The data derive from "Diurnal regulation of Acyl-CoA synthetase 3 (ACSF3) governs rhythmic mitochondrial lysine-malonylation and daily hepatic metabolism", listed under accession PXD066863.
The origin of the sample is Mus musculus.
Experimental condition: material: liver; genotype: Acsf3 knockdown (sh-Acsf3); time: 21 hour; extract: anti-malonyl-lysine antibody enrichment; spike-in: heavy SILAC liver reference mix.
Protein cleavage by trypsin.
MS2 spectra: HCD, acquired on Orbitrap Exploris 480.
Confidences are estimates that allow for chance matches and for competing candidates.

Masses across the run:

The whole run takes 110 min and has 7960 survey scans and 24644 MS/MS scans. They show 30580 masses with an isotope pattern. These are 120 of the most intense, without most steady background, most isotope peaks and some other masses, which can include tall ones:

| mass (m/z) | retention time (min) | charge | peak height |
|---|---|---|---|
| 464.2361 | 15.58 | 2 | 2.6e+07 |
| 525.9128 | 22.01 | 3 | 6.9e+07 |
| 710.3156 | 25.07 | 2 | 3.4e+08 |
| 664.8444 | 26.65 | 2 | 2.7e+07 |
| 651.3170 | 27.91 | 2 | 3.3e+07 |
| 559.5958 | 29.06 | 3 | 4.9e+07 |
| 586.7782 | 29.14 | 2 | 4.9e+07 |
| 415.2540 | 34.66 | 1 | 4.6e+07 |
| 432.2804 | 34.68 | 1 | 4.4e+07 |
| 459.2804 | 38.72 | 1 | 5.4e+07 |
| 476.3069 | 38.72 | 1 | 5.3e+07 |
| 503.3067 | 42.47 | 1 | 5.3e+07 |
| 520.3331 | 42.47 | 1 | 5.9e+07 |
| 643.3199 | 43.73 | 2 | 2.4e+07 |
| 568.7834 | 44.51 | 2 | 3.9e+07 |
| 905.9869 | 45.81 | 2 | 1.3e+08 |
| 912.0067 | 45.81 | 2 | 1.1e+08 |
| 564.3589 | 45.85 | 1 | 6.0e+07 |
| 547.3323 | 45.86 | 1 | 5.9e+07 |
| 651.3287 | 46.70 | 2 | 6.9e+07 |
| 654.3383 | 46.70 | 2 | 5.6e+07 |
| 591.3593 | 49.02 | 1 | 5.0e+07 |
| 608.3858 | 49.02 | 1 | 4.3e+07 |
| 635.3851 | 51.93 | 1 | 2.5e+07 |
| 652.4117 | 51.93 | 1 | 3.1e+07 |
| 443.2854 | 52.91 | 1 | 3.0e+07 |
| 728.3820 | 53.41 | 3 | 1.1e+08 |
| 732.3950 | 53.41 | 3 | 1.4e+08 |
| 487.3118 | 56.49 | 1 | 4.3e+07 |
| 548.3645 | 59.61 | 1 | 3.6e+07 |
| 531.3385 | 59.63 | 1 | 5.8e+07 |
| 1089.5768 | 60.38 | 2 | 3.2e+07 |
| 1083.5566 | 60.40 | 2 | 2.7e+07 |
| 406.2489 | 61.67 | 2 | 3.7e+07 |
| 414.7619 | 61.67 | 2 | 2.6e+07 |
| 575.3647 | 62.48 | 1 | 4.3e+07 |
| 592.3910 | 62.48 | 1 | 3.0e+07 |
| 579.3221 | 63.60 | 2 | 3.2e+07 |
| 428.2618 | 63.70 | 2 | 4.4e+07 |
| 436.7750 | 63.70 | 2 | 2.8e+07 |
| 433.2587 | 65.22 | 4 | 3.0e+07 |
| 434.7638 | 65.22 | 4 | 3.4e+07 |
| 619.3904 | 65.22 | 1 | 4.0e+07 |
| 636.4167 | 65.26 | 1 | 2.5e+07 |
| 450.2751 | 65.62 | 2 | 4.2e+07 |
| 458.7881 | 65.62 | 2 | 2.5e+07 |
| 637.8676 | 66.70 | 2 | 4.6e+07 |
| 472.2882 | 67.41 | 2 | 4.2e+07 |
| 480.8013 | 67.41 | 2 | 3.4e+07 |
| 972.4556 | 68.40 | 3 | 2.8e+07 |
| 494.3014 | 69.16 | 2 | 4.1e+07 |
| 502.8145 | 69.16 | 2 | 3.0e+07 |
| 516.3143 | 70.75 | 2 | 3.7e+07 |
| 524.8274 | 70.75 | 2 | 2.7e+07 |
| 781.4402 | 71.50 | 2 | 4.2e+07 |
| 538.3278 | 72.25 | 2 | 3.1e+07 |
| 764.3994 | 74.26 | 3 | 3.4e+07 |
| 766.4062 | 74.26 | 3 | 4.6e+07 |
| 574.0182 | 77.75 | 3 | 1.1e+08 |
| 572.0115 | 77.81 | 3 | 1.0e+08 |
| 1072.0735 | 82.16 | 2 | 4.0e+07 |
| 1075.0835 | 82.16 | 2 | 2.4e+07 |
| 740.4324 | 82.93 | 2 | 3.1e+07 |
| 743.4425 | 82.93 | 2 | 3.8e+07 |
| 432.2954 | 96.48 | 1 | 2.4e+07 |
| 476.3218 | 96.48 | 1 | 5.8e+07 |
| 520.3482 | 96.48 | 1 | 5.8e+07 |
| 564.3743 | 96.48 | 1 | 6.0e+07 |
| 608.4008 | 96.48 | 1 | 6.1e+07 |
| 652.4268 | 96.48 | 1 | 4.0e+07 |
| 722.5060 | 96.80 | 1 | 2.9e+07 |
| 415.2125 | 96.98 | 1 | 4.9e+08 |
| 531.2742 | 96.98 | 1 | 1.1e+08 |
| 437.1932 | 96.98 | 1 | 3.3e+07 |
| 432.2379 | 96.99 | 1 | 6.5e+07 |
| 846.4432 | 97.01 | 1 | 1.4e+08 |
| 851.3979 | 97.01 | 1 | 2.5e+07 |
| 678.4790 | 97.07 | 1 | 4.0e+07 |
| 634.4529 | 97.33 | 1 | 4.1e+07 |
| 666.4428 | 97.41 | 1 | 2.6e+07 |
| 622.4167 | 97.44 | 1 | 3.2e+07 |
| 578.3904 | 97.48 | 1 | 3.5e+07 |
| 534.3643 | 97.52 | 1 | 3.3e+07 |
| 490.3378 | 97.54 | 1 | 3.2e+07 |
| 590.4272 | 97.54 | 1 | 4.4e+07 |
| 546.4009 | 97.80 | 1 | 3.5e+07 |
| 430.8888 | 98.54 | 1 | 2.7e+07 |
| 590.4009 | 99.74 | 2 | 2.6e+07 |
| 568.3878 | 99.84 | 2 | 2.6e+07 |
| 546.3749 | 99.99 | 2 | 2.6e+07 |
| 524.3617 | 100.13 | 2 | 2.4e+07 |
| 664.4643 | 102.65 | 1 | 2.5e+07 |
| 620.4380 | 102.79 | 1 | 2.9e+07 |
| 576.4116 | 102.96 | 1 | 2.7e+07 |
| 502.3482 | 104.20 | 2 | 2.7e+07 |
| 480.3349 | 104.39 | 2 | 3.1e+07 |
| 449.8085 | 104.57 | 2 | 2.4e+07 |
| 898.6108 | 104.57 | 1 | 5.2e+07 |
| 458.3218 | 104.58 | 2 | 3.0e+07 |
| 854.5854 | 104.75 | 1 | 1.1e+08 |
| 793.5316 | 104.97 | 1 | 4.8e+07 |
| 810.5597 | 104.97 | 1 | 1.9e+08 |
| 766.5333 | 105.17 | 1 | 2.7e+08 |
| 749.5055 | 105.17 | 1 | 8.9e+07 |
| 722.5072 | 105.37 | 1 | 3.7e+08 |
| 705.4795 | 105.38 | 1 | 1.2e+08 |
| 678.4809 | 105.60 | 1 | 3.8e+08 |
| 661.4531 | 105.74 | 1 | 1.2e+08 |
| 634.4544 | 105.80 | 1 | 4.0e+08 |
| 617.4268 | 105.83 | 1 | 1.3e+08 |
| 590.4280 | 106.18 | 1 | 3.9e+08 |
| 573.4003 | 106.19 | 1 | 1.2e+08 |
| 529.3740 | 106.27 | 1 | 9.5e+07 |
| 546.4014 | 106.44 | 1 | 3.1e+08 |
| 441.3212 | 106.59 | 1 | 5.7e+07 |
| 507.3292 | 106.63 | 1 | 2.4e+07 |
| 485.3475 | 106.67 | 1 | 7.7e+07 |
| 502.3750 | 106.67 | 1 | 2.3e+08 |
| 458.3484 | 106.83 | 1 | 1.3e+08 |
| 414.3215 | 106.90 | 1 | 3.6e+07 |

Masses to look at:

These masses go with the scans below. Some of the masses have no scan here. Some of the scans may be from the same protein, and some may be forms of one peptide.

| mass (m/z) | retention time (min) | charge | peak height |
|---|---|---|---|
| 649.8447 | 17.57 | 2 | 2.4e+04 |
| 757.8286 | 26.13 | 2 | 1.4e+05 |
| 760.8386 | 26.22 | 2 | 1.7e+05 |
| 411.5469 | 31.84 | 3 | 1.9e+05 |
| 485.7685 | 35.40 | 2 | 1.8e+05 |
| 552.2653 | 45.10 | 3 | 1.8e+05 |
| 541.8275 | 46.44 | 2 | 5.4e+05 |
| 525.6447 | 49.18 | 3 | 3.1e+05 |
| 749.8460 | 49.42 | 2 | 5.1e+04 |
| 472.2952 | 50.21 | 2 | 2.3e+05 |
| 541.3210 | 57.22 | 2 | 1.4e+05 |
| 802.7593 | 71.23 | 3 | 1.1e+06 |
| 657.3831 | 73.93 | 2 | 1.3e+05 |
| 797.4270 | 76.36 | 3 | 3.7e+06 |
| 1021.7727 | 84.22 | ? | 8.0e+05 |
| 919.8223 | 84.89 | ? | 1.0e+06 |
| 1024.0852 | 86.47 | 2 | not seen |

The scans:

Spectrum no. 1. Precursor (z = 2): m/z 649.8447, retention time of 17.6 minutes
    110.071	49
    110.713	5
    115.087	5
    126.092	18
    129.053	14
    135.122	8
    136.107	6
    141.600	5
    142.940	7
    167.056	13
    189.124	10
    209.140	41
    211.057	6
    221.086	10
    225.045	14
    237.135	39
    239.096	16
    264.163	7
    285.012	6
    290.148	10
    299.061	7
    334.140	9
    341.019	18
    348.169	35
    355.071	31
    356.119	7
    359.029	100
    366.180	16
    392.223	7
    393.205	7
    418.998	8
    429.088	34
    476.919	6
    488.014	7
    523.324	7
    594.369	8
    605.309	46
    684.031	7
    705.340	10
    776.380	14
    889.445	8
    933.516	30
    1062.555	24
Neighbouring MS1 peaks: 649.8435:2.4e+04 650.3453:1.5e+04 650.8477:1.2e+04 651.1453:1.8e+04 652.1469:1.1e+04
Sequences that fit:
#1 HVEPGNAAIQEK(+6.02) | 0.85
Fragment matches: [(110.071, "immonium H"), (209.140, "a2"), (237.135, "b2"), (348.169, "b3-18"), (933.516, "y9"), (1062.555, "y10"), (366.180, "b3"), (776.380, "b8"), (705.340, "b7"), (889.445, "b9"), (594.369, "y5"), (135.122, "y1-18"), (523.324, "y4"), (392.223, "y3-18"), (393.205, "y3-17"), (264.163, "y2-18"), (136.107, "y1-17")]

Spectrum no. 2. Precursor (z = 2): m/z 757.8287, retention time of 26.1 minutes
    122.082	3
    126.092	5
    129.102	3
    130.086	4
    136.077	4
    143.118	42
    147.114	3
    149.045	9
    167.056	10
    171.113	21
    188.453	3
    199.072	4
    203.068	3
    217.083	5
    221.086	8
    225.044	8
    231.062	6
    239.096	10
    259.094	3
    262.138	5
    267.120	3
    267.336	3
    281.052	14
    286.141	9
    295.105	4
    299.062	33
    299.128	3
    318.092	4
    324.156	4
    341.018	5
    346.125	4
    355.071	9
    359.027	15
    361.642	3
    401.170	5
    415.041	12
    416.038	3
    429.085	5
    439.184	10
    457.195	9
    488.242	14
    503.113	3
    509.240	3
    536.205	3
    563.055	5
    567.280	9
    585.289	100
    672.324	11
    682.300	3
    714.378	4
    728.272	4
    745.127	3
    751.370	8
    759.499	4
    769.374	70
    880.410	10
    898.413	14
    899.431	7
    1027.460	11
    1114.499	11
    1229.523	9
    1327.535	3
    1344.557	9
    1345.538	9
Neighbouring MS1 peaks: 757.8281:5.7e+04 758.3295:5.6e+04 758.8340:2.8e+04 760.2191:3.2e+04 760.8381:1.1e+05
Sequences that fit:
#1 GLDDSEEPSPPEDK | 0.99
Fragment matches: [(585.289, "y5"), (769.374, "y7"), (143.118, "a2"), (171.113, "b2"), (898.413, "y8"), (488.242, "y4"), (1027.460, "y9"), (1114.499, "y10"), (672.324, "y6"), (439.184, "int(PPED)"), (880.410, "y8-18"), (1229.523, "y11"), (1344.557, "y12"), (567.280, "y5-18"), (286.141, "b3"), (751.370, "y7-18"), (231.062, "int(DD)"), (401.170, "b4"), (262.138, "y2"), (217.083, "int(SE)"), (324.156, "int(PPE)"), (346.125, "int(SEE)"), (318.092, "int(DDS)"), (199.072, "int(SE-18)"), (728.272, "b7-18"), (130.086, "y1-17"), (203.068, "int(DS)"), (129.102, "y1-18"), (147.114, "y1"), (259.094, "int(EE)"), (1327.535, "y12-17")]

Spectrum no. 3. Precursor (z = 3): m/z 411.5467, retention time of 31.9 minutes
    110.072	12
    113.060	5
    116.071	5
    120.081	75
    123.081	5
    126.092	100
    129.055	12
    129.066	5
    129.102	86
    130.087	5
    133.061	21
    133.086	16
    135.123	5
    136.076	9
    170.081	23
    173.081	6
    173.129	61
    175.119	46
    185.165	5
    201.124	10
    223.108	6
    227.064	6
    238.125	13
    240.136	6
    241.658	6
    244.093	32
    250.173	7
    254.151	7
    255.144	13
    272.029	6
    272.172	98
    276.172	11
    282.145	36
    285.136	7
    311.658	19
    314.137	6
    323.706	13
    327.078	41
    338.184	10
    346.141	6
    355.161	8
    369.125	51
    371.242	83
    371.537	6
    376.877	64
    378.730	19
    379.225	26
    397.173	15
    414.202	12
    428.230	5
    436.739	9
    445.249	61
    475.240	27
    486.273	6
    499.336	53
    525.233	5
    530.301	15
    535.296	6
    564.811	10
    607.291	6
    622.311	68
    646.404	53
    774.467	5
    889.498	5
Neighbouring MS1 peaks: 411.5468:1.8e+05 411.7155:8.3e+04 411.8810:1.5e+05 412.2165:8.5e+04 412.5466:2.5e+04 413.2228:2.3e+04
Sequences that fit:
#1 EK(+86.00)DQFKVPR | 0.99
Fragment matches: [(272.172, "y2"), (371.242, "y3"), (120.081, "immonium F"), (445.249, "y7^2+"), (646.404, "y5"), (499.336, "y4"), (175.119, "y1"), (379.225, "y6-17^2+"), (255.144, "y2-17"), (323.706, "y5^2+"), (436.739, "y7-17^2+"), (250.173, "y4^2+"), (241.658, "y4-17^2+"), (889.498, "y7"), (774.467, "y6")]

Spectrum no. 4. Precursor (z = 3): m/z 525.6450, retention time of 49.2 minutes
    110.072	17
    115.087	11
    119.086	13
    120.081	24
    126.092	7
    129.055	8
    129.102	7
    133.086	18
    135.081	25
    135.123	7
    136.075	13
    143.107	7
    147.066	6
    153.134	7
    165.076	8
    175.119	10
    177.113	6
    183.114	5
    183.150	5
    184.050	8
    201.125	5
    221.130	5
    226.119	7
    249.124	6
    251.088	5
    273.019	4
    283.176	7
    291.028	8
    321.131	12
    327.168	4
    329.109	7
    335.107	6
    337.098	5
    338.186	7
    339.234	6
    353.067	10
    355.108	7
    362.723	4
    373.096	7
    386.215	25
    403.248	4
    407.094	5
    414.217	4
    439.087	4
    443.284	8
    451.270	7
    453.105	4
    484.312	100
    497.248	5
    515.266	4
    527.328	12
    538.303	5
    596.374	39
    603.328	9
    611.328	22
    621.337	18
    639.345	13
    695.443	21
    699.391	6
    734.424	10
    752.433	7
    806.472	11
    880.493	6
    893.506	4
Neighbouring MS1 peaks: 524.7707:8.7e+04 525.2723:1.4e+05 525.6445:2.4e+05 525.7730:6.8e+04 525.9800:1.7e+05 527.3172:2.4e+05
Sequences that fit:
#1 VTHLSTLQVGSLSVK(+6.02) | 0.99
Fragment matches: [(596.374, "y6"), (695.443, "y7"), (621.337, "b6-18"), (110.072, "immonium H"), (639.345, "b6"), (806.472, "y8-17"), (734.424, "b7-18"), (135.123, "y1-18"), (338.186, "b3"), (153.134, "y1"), (451.270, "b4"), (752.433, "b7"), (339.234, "y3"), (880.493, "b8"), (183.114, "b2-18"), (538.303, "b5"), (201.125, "b2"), (403.248, "y8-18^2+")]

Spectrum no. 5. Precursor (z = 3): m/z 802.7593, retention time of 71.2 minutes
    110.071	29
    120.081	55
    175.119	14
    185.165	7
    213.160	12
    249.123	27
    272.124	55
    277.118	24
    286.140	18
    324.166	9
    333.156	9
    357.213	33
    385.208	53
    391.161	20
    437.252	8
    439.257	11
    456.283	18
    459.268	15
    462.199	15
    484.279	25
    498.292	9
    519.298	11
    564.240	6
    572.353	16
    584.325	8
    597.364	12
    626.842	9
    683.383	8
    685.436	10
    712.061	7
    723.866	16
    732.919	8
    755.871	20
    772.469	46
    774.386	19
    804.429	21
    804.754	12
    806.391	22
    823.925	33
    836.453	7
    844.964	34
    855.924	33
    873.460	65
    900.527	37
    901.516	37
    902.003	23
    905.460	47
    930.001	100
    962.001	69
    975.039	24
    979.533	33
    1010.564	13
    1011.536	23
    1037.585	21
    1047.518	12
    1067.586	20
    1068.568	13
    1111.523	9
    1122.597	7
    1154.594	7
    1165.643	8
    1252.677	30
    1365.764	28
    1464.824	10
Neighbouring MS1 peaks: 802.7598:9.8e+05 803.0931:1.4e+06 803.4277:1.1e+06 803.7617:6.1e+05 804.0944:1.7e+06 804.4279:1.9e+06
Sequences that fit:
#1 VGDLVIVVTGWRPGSGYTNIM(+15.99)R | 0.85
Fragment matches: [(930.001, "y17-64^2+"), (962.001, "y17^2+"), (873.460, "y16-64^2+"), (272.124, "b3"), (385.208, "b4"), (905.460, "y16^2+"), (357.213, "a4"), (855.924, "y15^2+"), (979.533, "y18-64^2+"), (823.925, "y15-64^2+"), (484.279, "b5"), (1011.536, "y18^2+"), (806.391, "y14^2+"), (755.871, "y13^2+"), (774.386, "y14-64^2+"), (456.283, "a5"), (286.140, "int(GDL)"), (723.866, "y13-64^2+"), (462.199, "int(PGSGY)"), (175.119, "y1"), (1047.518, "y10-64"), (597.364, "b6"), (1111.523, "y10")]

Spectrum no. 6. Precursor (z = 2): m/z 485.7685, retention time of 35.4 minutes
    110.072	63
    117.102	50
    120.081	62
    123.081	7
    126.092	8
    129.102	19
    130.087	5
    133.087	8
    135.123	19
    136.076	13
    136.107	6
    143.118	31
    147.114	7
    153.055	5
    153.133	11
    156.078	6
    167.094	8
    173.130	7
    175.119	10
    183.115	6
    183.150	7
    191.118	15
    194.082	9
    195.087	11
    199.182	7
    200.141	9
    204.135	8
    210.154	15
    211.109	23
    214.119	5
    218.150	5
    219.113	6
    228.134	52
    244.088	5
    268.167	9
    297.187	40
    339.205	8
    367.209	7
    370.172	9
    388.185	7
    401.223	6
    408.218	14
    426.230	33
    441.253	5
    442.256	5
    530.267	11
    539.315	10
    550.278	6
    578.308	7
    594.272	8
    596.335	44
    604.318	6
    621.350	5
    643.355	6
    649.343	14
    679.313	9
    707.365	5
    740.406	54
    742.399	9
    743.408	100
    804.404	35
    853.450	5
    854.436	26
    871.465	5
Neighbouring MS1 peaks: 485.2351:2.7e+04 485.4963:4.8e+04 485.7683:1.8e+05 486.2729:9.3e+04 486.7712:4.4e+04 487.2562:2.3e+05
Sequences that fit:
#1 VQFGIESGK(+6.02) | 0.99
Fragment matches: [(743.408, "y7"), (120.081, "immonium F"), (228.134, "b2"), (596.335, "y6"), (297.187, "y3"), (426.230, "y4"), (854.436, "y8-17"), (211.109, "b2-17"), (135.123, "y1-18"), (210.154, "y2"), (408.218, "y4-18"), (153.133, "y1"), (539.315, "y5"), (200.141, "a2"), (136.107, "y1-17"), (871.465, "y8"), (853.450, "y8-18")]

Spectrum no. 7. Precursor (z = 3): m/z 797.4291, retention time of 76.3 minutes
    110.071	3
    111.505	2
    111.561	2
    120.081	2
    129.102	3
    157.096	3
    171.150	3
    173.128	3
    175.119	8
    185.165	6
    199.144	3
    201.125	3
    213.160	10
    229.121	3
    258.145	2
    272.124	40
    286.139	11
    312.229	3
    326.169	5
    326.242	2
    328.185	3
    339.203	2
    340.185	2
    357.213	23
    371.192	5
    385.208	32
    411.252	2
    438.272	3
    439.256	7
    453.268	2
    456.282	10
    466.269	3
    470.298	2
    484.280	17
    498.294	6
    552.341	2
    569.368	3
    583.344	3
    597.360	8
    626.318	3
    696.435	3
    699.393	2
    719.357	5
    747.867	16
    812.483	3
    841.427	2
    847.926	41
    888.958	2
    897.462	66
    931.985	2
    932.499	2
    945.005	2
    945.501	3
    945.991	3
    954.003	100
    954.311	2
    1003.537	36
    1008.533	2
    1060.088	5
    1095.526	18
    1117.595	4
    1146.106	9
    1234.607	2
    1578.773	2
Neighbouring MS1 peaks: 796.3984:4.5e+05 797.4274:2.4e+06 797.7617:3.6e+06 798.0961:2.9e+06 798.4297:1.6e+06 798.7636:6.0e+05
Compared with scan 5, this peptide measures about 15.99 Da lighter. Recurring here: scan 5's b3, b4, b5, b6 and y1. Moved by the same mass, divided by the ion's charge: scan 5's y10 to 1095.526, y13^2+ to 747.867, y15^2+ to 847.926, y16^2+ to 897.462, y17^2+ to 954.003.
Sequences that fit:
#1 VGDLVIVVTGWRPGSGYTNIMR | 0.99
Fragment matches: [(954.003, "y17^2+"), (897.462, "y16^2+"), (847.926, "y15^2+"), (272.124, "b3"), (1003.537, "y18^2+"), (385.208, "b4"), (357.213, "a4"), (1095.526, "y10"), (484.280, "b5"), (747.867, "y13^2+"), (286.139, "int(GDL)"), (456.282, "a5"), (213.160, "int(LV)"), (1146.106, "y21^2+"), (175.119, "y1"), (597.360, "b6"), (185.165, "int(LV-28)"), (1060.088, "y19^2+"), (719.357, "y12^2+"), (1117.595, "y20^2+"), (945.501, "y17-18^2+ M+1"), (201.125, "int(VT)"), (157.096, "b2"), (312.229, "int(VIV)"), (173.128, "int(VT-28)"), (328.185, "int(DLV)"), (466.269, "b5-18"), (626.318, "y11^2+"), (199.144, "int(VV)"), (129.102, "a2"), (569.368, "a6"), (696.435, "b7"), (171.150, "int(VV-28)"), (326.242, "int(LVI)"), (258.145, "int(VTG)"), (1234.607, "y11-17"), (945.005, "y17-18^2+")]

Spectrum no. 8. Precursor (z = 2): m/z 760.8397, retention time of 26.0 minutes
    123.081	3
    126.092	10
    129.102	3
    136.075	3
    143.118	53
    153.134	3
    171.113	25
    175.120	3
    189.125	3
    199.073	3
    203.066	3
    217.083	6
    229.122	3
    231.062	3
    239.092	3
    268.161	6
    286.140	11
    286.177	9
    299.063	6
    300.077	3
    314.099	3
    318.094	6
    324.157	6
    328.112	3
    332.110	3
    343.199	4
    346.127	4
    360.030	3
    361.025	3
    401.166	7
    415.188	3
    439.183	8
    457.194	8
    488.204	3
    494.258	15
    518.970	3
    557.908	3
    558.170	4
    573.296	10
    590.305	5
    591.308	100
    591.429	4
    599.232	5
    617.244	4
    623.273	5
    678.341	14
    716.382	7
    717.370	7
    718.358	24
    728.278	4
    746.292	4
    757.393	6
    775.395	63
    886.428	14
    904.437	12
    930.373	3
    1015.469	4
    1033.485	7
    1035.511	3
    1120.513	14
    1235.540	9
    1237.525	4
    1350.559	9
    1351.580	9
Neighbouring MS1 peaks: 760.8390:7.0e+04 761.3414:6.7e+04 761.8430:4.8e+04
Compared with scan 2, this peptide measures about 6.02 Da heavier. The peaks in common include that scan's b2, b3 and b4. Shifted by that mass: scan 2's y1 to 153.134, y2 to 268.161, y4 to 494.258, y5 to 591.308, y6 to 678.341.
Sequences that fit:
#1 GLDDSEEPSPPEDK(+6.02) | 0.99
Fragment matches: [(591.308, "y5"), (775.395, "y7"), (143.118, "a2"), (171.113, "b2"), (494.258, "y4"), (1120.513, "y10"), (886.428, "y8-18"), (678.341, "y6"), (904.437, "y8"), (286.140, "b3"), (573.296, "y5-18"), (1350.559, "y12"), (1235.540, "y11"), (439.183, "int(PPED)"), (1033.485, "y9"), (401.166, "b4"), (757.393, "y7-18"), (318.094, "int(DDS)"), (268.161, "y2"), (324.157, "int(PPE)"), (217.083, "int(SE)"), (599.232, "b6-18"), (623.273, "int(PSPPED)"), (346.127, "int(SEE)"), (617.244, "b6"), (1015.469, "y9-18"), (728.278, "b7-18"), (746.292, "b7"), (930.373, "b9"), (231.062, "int(DD)"), (488.204, "b5"), (203.066, "int(DS)"), (153.134, "y1"), (332.110, "int(DSE)"), (314.099, "int(DSE-18)"), (199.073, "int(SE-18)"), (328.112, "int(SEE-18)")]

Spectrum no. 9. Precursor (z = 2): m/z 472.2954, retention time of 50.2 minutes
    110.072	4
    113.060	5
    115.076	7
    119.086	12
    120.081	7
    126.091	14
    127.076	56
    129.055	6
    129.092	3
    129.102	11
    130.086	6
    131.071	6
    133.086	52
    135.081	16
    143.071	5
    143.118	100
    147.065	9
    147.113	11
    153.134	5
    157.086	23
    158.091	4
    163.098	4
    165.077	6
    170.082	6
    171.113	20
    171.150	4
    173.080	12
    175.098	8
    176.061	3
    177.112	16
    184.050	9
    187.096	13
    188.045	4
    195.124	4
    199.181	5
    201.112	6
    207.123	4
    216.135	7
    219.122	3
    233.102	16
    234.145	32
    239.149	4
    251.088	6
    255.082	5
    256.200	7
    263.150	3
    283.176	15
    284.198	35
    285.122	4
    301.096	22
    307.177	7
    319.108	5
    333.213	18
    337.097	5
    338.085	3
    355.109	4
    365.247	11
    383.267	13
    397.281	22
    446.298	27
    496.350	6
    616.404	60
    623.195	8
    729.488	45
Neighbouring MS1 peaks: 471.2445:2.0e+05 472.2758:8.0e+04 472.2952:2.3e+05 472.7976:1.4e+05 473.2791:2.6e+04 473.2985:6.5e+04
Sequences that fit:
#1 GLIK(+86.00)LVSK | 0.99
Fragment matches: [(143.118, "a2"), (284.198, "b3"), (234.145, "y2"), (446.298, "y4"), (171.113, "b2"), (333.213, "y3"), (129.102, "y1-18"), (147.113, "y1"), (256.200, "a3"), (216.135, "y2-18"), (130.086, "y1-17")]

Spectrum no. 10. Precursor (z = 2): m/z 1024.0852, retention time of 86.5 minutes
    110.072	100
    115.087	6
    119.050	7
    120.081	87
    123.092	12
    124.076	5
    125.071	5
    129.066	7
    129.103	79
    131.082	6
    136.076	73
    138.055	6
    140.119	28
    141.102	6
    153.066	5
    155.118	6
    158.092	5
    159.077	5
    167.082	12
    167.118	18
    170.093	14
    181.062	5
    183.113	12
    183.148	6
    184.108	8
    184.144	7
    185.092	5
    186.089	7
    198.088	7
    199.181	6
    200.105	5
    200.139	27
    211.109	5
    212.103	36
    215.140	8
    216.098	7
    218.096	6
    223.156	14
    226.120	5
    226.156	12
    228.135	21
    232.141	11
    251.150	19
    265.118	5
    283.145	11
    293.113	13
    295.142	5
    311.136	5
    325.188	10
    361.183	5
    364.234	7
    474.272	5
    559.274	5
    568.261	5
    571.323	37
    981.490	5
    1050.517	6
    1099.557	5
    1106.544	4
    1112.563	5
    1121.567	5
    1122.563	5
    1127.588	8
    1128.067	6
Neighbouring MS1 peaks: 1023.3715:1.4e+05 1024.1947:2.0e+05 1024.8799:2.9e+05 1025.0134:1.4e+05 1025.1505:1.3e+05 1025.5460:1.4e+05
Sequences that fit: no peptide assigned

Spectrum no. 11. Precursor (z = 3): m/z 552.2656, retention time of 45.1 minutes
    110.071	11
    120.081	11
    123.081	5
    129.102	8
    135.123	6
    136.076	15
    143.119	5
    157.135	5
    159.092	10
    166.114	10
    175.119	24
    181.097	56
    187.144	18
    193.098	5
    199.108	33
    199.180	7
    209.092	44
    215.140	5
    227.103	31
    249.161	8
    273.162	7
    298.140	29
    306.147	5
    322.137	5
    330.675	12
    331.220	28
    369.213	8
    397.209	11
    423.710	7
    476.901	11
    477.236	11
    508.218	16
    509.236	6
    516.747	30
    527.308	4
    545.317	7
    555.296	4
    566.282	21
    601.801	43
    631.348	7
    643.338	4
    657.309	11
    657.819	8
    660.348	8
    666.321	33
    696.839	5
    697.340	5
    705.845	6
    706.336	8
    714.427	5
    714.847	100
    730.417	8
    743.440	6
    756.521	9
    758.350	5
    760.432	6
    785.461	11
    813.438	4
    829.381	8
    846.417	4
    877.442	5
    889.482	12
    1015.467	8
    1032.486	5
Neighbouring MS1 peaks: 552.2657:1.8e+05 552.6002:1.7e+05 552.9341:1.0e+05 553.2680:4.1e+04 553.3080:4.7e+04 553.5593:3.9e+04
Sequences that fit:
#1 EPPEAVWADDVDRR | 0.99
Fragment matches: [(714.847, "y12^2+"), (209.092, "b2-18"), (601.801, "y10^2+"), (666.321, "y11^2+"), (199.108, "a2"), (227.103, "b2"), (516.747, "y8^2+"), (298.140, "int(PEA)"), (331.220, "y2"), (175.119, "y1"), (566.282, "y9^2+"), (330.675, "y5^2+"), (477.236, "y12^3+ M+1"), (397.209, "int(PEAV)"), (476.901, "y12^3+"), (166.114, "y2^2+"), (159.092, "immonium W"), (660.348, "y5"), (829.381, "y7-17"), (1015.467, "y8-17"), (706.336, "y12-17^2+"), (423.710, "y7^2+"), (545.317, "y4"), (273.162, "y4^2+"), (705.845, "y12-18^2+"), (1032.486, "y8"), (758.350, "y6-17"), (306.147, "b3-18"), (527.308, "y4-18")]

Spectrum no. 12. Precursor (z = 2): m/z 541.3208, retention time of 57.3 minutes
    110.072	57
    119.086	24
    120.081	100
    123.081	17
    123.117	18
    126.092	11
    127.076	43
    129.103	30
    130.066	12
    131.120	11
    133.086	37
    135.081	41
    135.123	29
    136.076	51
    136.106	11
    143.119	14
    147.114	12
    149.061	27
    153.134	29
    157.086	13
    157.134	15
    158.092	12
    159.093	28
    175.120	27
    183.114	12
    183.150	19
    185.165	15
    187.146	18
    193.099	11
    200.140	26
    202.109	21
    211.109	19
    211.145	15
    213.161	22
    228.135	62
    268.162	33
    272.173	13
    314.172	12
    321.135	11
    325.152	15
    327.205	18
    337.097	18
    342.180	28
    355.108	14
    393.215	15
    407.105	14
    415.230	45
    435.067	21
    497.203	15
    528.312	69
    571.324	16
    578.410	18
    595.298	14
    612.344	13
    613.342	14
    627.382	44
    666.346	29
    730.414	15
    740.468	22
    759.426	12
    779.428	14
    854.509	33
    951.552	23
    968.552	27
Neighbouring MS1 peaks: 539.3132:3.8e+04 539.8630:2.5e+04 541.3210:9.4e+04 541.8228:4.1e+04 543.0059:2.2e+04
Sequences that fit:
#1 LNNLVLFDK(+6.02) | 0.99
Fragment matches: [(120.081, "immonium F"), (528.312, "y4"), (228.135, "b2"), (415.230, "y3"), (627.382, "y5"), (854.509, "y7"), (268.162, "y2"), (153.134, "y1"), (135.123, "y1-18"), (342.180, "b3"), (968.552, "y8"), (200.140, "a2"), (740.468, "y6"), (211.109, "b2-17"), (327.205, "int(NLV)"), (325.152, "b3-17"), (136.106, "y1-17")]

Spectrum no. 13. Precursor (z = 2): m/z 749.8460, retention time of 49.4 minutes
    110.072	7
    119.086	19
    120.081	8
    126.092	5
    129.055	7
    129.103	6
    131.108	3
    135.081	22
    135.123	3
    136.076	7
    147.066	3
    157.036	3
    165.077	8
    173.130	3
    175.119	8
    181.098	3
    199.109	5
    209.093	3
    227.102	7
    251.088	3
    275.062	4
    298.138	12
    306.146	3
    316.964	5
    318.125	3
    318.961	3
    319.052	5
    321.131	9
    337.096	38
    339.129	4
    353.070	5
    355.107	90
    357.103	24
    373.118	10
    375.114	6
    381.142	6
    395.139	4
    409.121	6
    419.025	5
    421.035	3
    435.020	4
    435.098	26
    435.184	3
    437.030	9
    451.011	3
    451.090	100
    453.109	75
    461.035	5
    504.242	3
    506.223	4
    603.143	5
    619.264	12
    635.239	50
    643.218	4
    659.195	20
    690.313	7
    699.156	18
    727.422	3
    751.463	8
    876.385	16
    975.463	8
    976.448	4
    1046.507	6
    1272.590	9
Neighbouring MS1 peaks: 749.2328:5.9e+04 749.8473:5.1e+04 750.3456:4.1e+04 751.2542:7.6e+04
Against scan 11, the neutral mass is about 156.10 Da lighter. Shared peaks include scan 11's b2 and y1. Shifted by that mass: that scan's y5 to 504.242 (y4 here), y8 to 876.385 (y7 here).
Sequences that fit:
#1 EPPEAVWADDVDR | 0.90
Fragment matches: [(876.385, "y7"), (619.264, "y5"), (1272.590, "y11"), (175.119, "y1"), (975.463, "y8"), (227.102, "b2"), (690.313, "y6"), (199.109, "a2"), (506.223, "b5-18"), (435.184, "b4-18"), (504.242, "y4"), (209.093, "b2-18"), (306.146, "b3-18")]

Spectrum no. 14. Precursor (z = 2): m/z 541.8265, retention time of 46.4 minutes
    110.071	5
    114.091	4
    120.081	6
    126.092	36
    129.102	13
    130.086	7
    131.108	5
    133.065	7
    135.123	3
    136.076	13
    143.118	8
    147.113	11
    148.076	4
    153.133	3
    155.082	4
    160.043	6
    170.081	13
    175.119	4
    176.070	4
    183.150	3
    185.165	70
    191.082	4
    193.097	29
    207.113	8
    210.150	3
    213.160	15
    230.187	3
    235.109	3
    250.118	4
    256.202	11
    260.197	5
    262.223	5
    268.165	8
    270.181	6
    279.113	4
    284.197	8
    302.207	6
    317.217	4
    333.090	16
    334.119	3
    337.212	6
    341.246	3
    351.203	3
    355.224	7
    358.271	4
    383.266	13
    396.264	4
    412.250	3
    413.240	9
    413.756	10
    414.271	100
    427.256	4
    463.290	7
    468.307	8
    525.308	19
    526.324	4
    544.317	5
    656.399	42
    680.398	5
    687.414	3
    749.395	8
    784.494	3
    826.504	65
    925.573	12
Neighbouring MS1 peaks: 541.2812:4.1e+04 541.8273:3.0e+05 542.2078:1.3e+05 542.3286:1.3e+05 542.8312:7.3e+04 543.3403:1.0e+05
Sequences that fit:
#1 LVK(+86.00)LEPGLK | 0.99
Fragment matches: [(414.271, "y4"), (185.165, "a2"), (656.399, "y6"), (525.308, "y5-18"), (213.160, "b2"), (129.102, "y1-18"), (147.113, "y1"), (268.165, "int(PGL)"), (130.086, "y1-17"), (260.197, "y2"), (317.217, "y3"), (396.264, "y4-18"), (427.256, "b3")]

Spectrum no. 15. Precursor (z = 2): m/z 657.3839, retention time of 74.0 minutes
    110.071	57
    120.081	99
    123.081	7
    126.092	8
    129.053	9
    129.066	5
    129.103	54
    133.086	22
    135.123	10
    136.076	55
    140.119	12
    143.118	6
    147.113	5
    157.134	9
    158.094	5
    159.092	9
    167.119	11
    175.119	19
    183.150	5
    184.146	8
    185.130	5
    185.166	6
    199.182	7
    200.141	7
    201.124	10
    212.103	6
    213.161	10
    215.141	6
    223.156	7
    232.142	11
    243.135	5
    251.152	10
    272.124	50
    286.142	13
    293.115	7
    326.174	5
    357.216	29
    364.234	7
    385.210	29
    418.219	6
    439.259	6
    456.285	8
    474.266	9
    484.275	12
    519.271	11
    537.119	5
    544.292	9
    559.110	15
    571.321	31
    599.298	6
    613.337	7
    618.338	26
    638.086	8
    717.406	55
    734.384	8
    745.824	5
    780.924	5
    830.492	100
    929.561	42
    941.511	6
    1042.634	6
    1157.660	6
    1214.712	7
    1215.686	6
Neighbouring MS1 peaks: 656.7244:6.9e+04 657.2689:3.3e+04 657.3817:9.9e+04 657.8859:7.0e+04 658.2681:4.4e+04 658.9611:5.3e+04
Against scan 7, this peptide measures about 1076.51 Da lighter. Shared peaks include that scan's b3, b4, b5 and y1.
Sequences that fit:
#1 VGDLVIVVTGWR | 0.99
Fragment matches: [(830.492, "y7"), (717.406, "y6"), (129.103, "a2"), (272.124, "b3"), (929.561, "y8"), (385.210, "b4"), (357.216, "a4"), (618.338, "y5"), (175.119, "y1"), (286.142, "int(GDL)"), (484.275, "b5"), (519.271, "y4"), (201.124, "int(VT)"), (213.161, "int(LV)"), (159.092, "immonium W"), (456.285, "y8-18^2+"), (1214.712, "y11"), (185.166, "int(LV-28)"), (1042.634, "y9"), (1157.660, "y10"), (418.219, "y3"), (158.094, "y1-17")]

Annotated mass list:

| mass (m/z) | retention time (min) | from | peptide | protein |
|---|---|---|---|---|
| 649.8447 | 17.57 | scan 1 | HVEPGNAAIQEK(+6.02) | Hagh |
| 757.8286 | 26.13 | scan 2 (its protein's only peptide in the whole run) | GLDDSEEPSPPEDK | Prkd3 (rests on one peptide) |
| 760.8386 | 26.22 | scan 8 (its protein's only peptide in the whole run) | GLDDSEEPSPPEDK(+6.02) | Prkd3 (rests on one peptide) |
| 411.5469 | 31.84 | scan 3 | EK(+86.00)DQFKVPR | Hagh |
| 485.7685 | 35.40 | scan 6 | VQFGIESGK(+6.02) | Pklr |
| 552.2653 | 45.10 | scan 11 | EPPEAVWADDVDRR | Pklr |
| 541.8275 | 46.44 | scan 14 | LVK(+86.00)LEPGLK | Hagh |
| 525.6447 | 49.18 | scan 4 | VTHLSTLQVGSLSVK(+6.02) | Hagh |
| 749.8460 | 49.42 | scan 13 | EPPEAVWADDVDR | Pklr |
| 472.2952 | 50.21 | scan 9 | GLIK(+86.00)LVSK | Rps25 |
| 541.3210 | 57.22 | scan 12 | LNNLVLFDK(+6.02) | Rps25 |
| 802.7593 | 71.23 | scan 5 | VGDLVIVVTGWRPGSGYTNIM(+15.99)R | Pklr |
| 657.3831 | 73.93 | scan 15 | VGDLVIVVTGWR | Pklr |
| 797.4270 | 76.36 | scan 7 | VGDLVIVVTGWRPGSGYTNIMR | Pklr |
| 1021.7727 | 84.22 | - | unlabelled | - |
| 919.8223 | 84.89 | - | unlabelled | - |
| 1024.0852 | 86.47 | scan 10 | unlabelled | - |

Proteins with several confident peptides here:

- Scans 1, 3, 4 and 14: 4 peptides of Hydroxyacylglutathione hydrolase, mitochondrial (Hagh, Q99KB8). These scans cover residues 115-123, 138-152, 234-245 and 300-308 of its 309 residues.
- Scans 5, 6, 7, 11, 13 and 15: 5 peptides of Pyruvate kinase PKLR (Pklr, P53657). These scans cover residues 519-541 and 548-569 of its 574 residues.
- Scans 9 and 12: 2 peptides of Small ribosomal subunit protein eS25 (Rps25, P62852). These scans cover residues 44-52 and 95-102 of its 125 residues.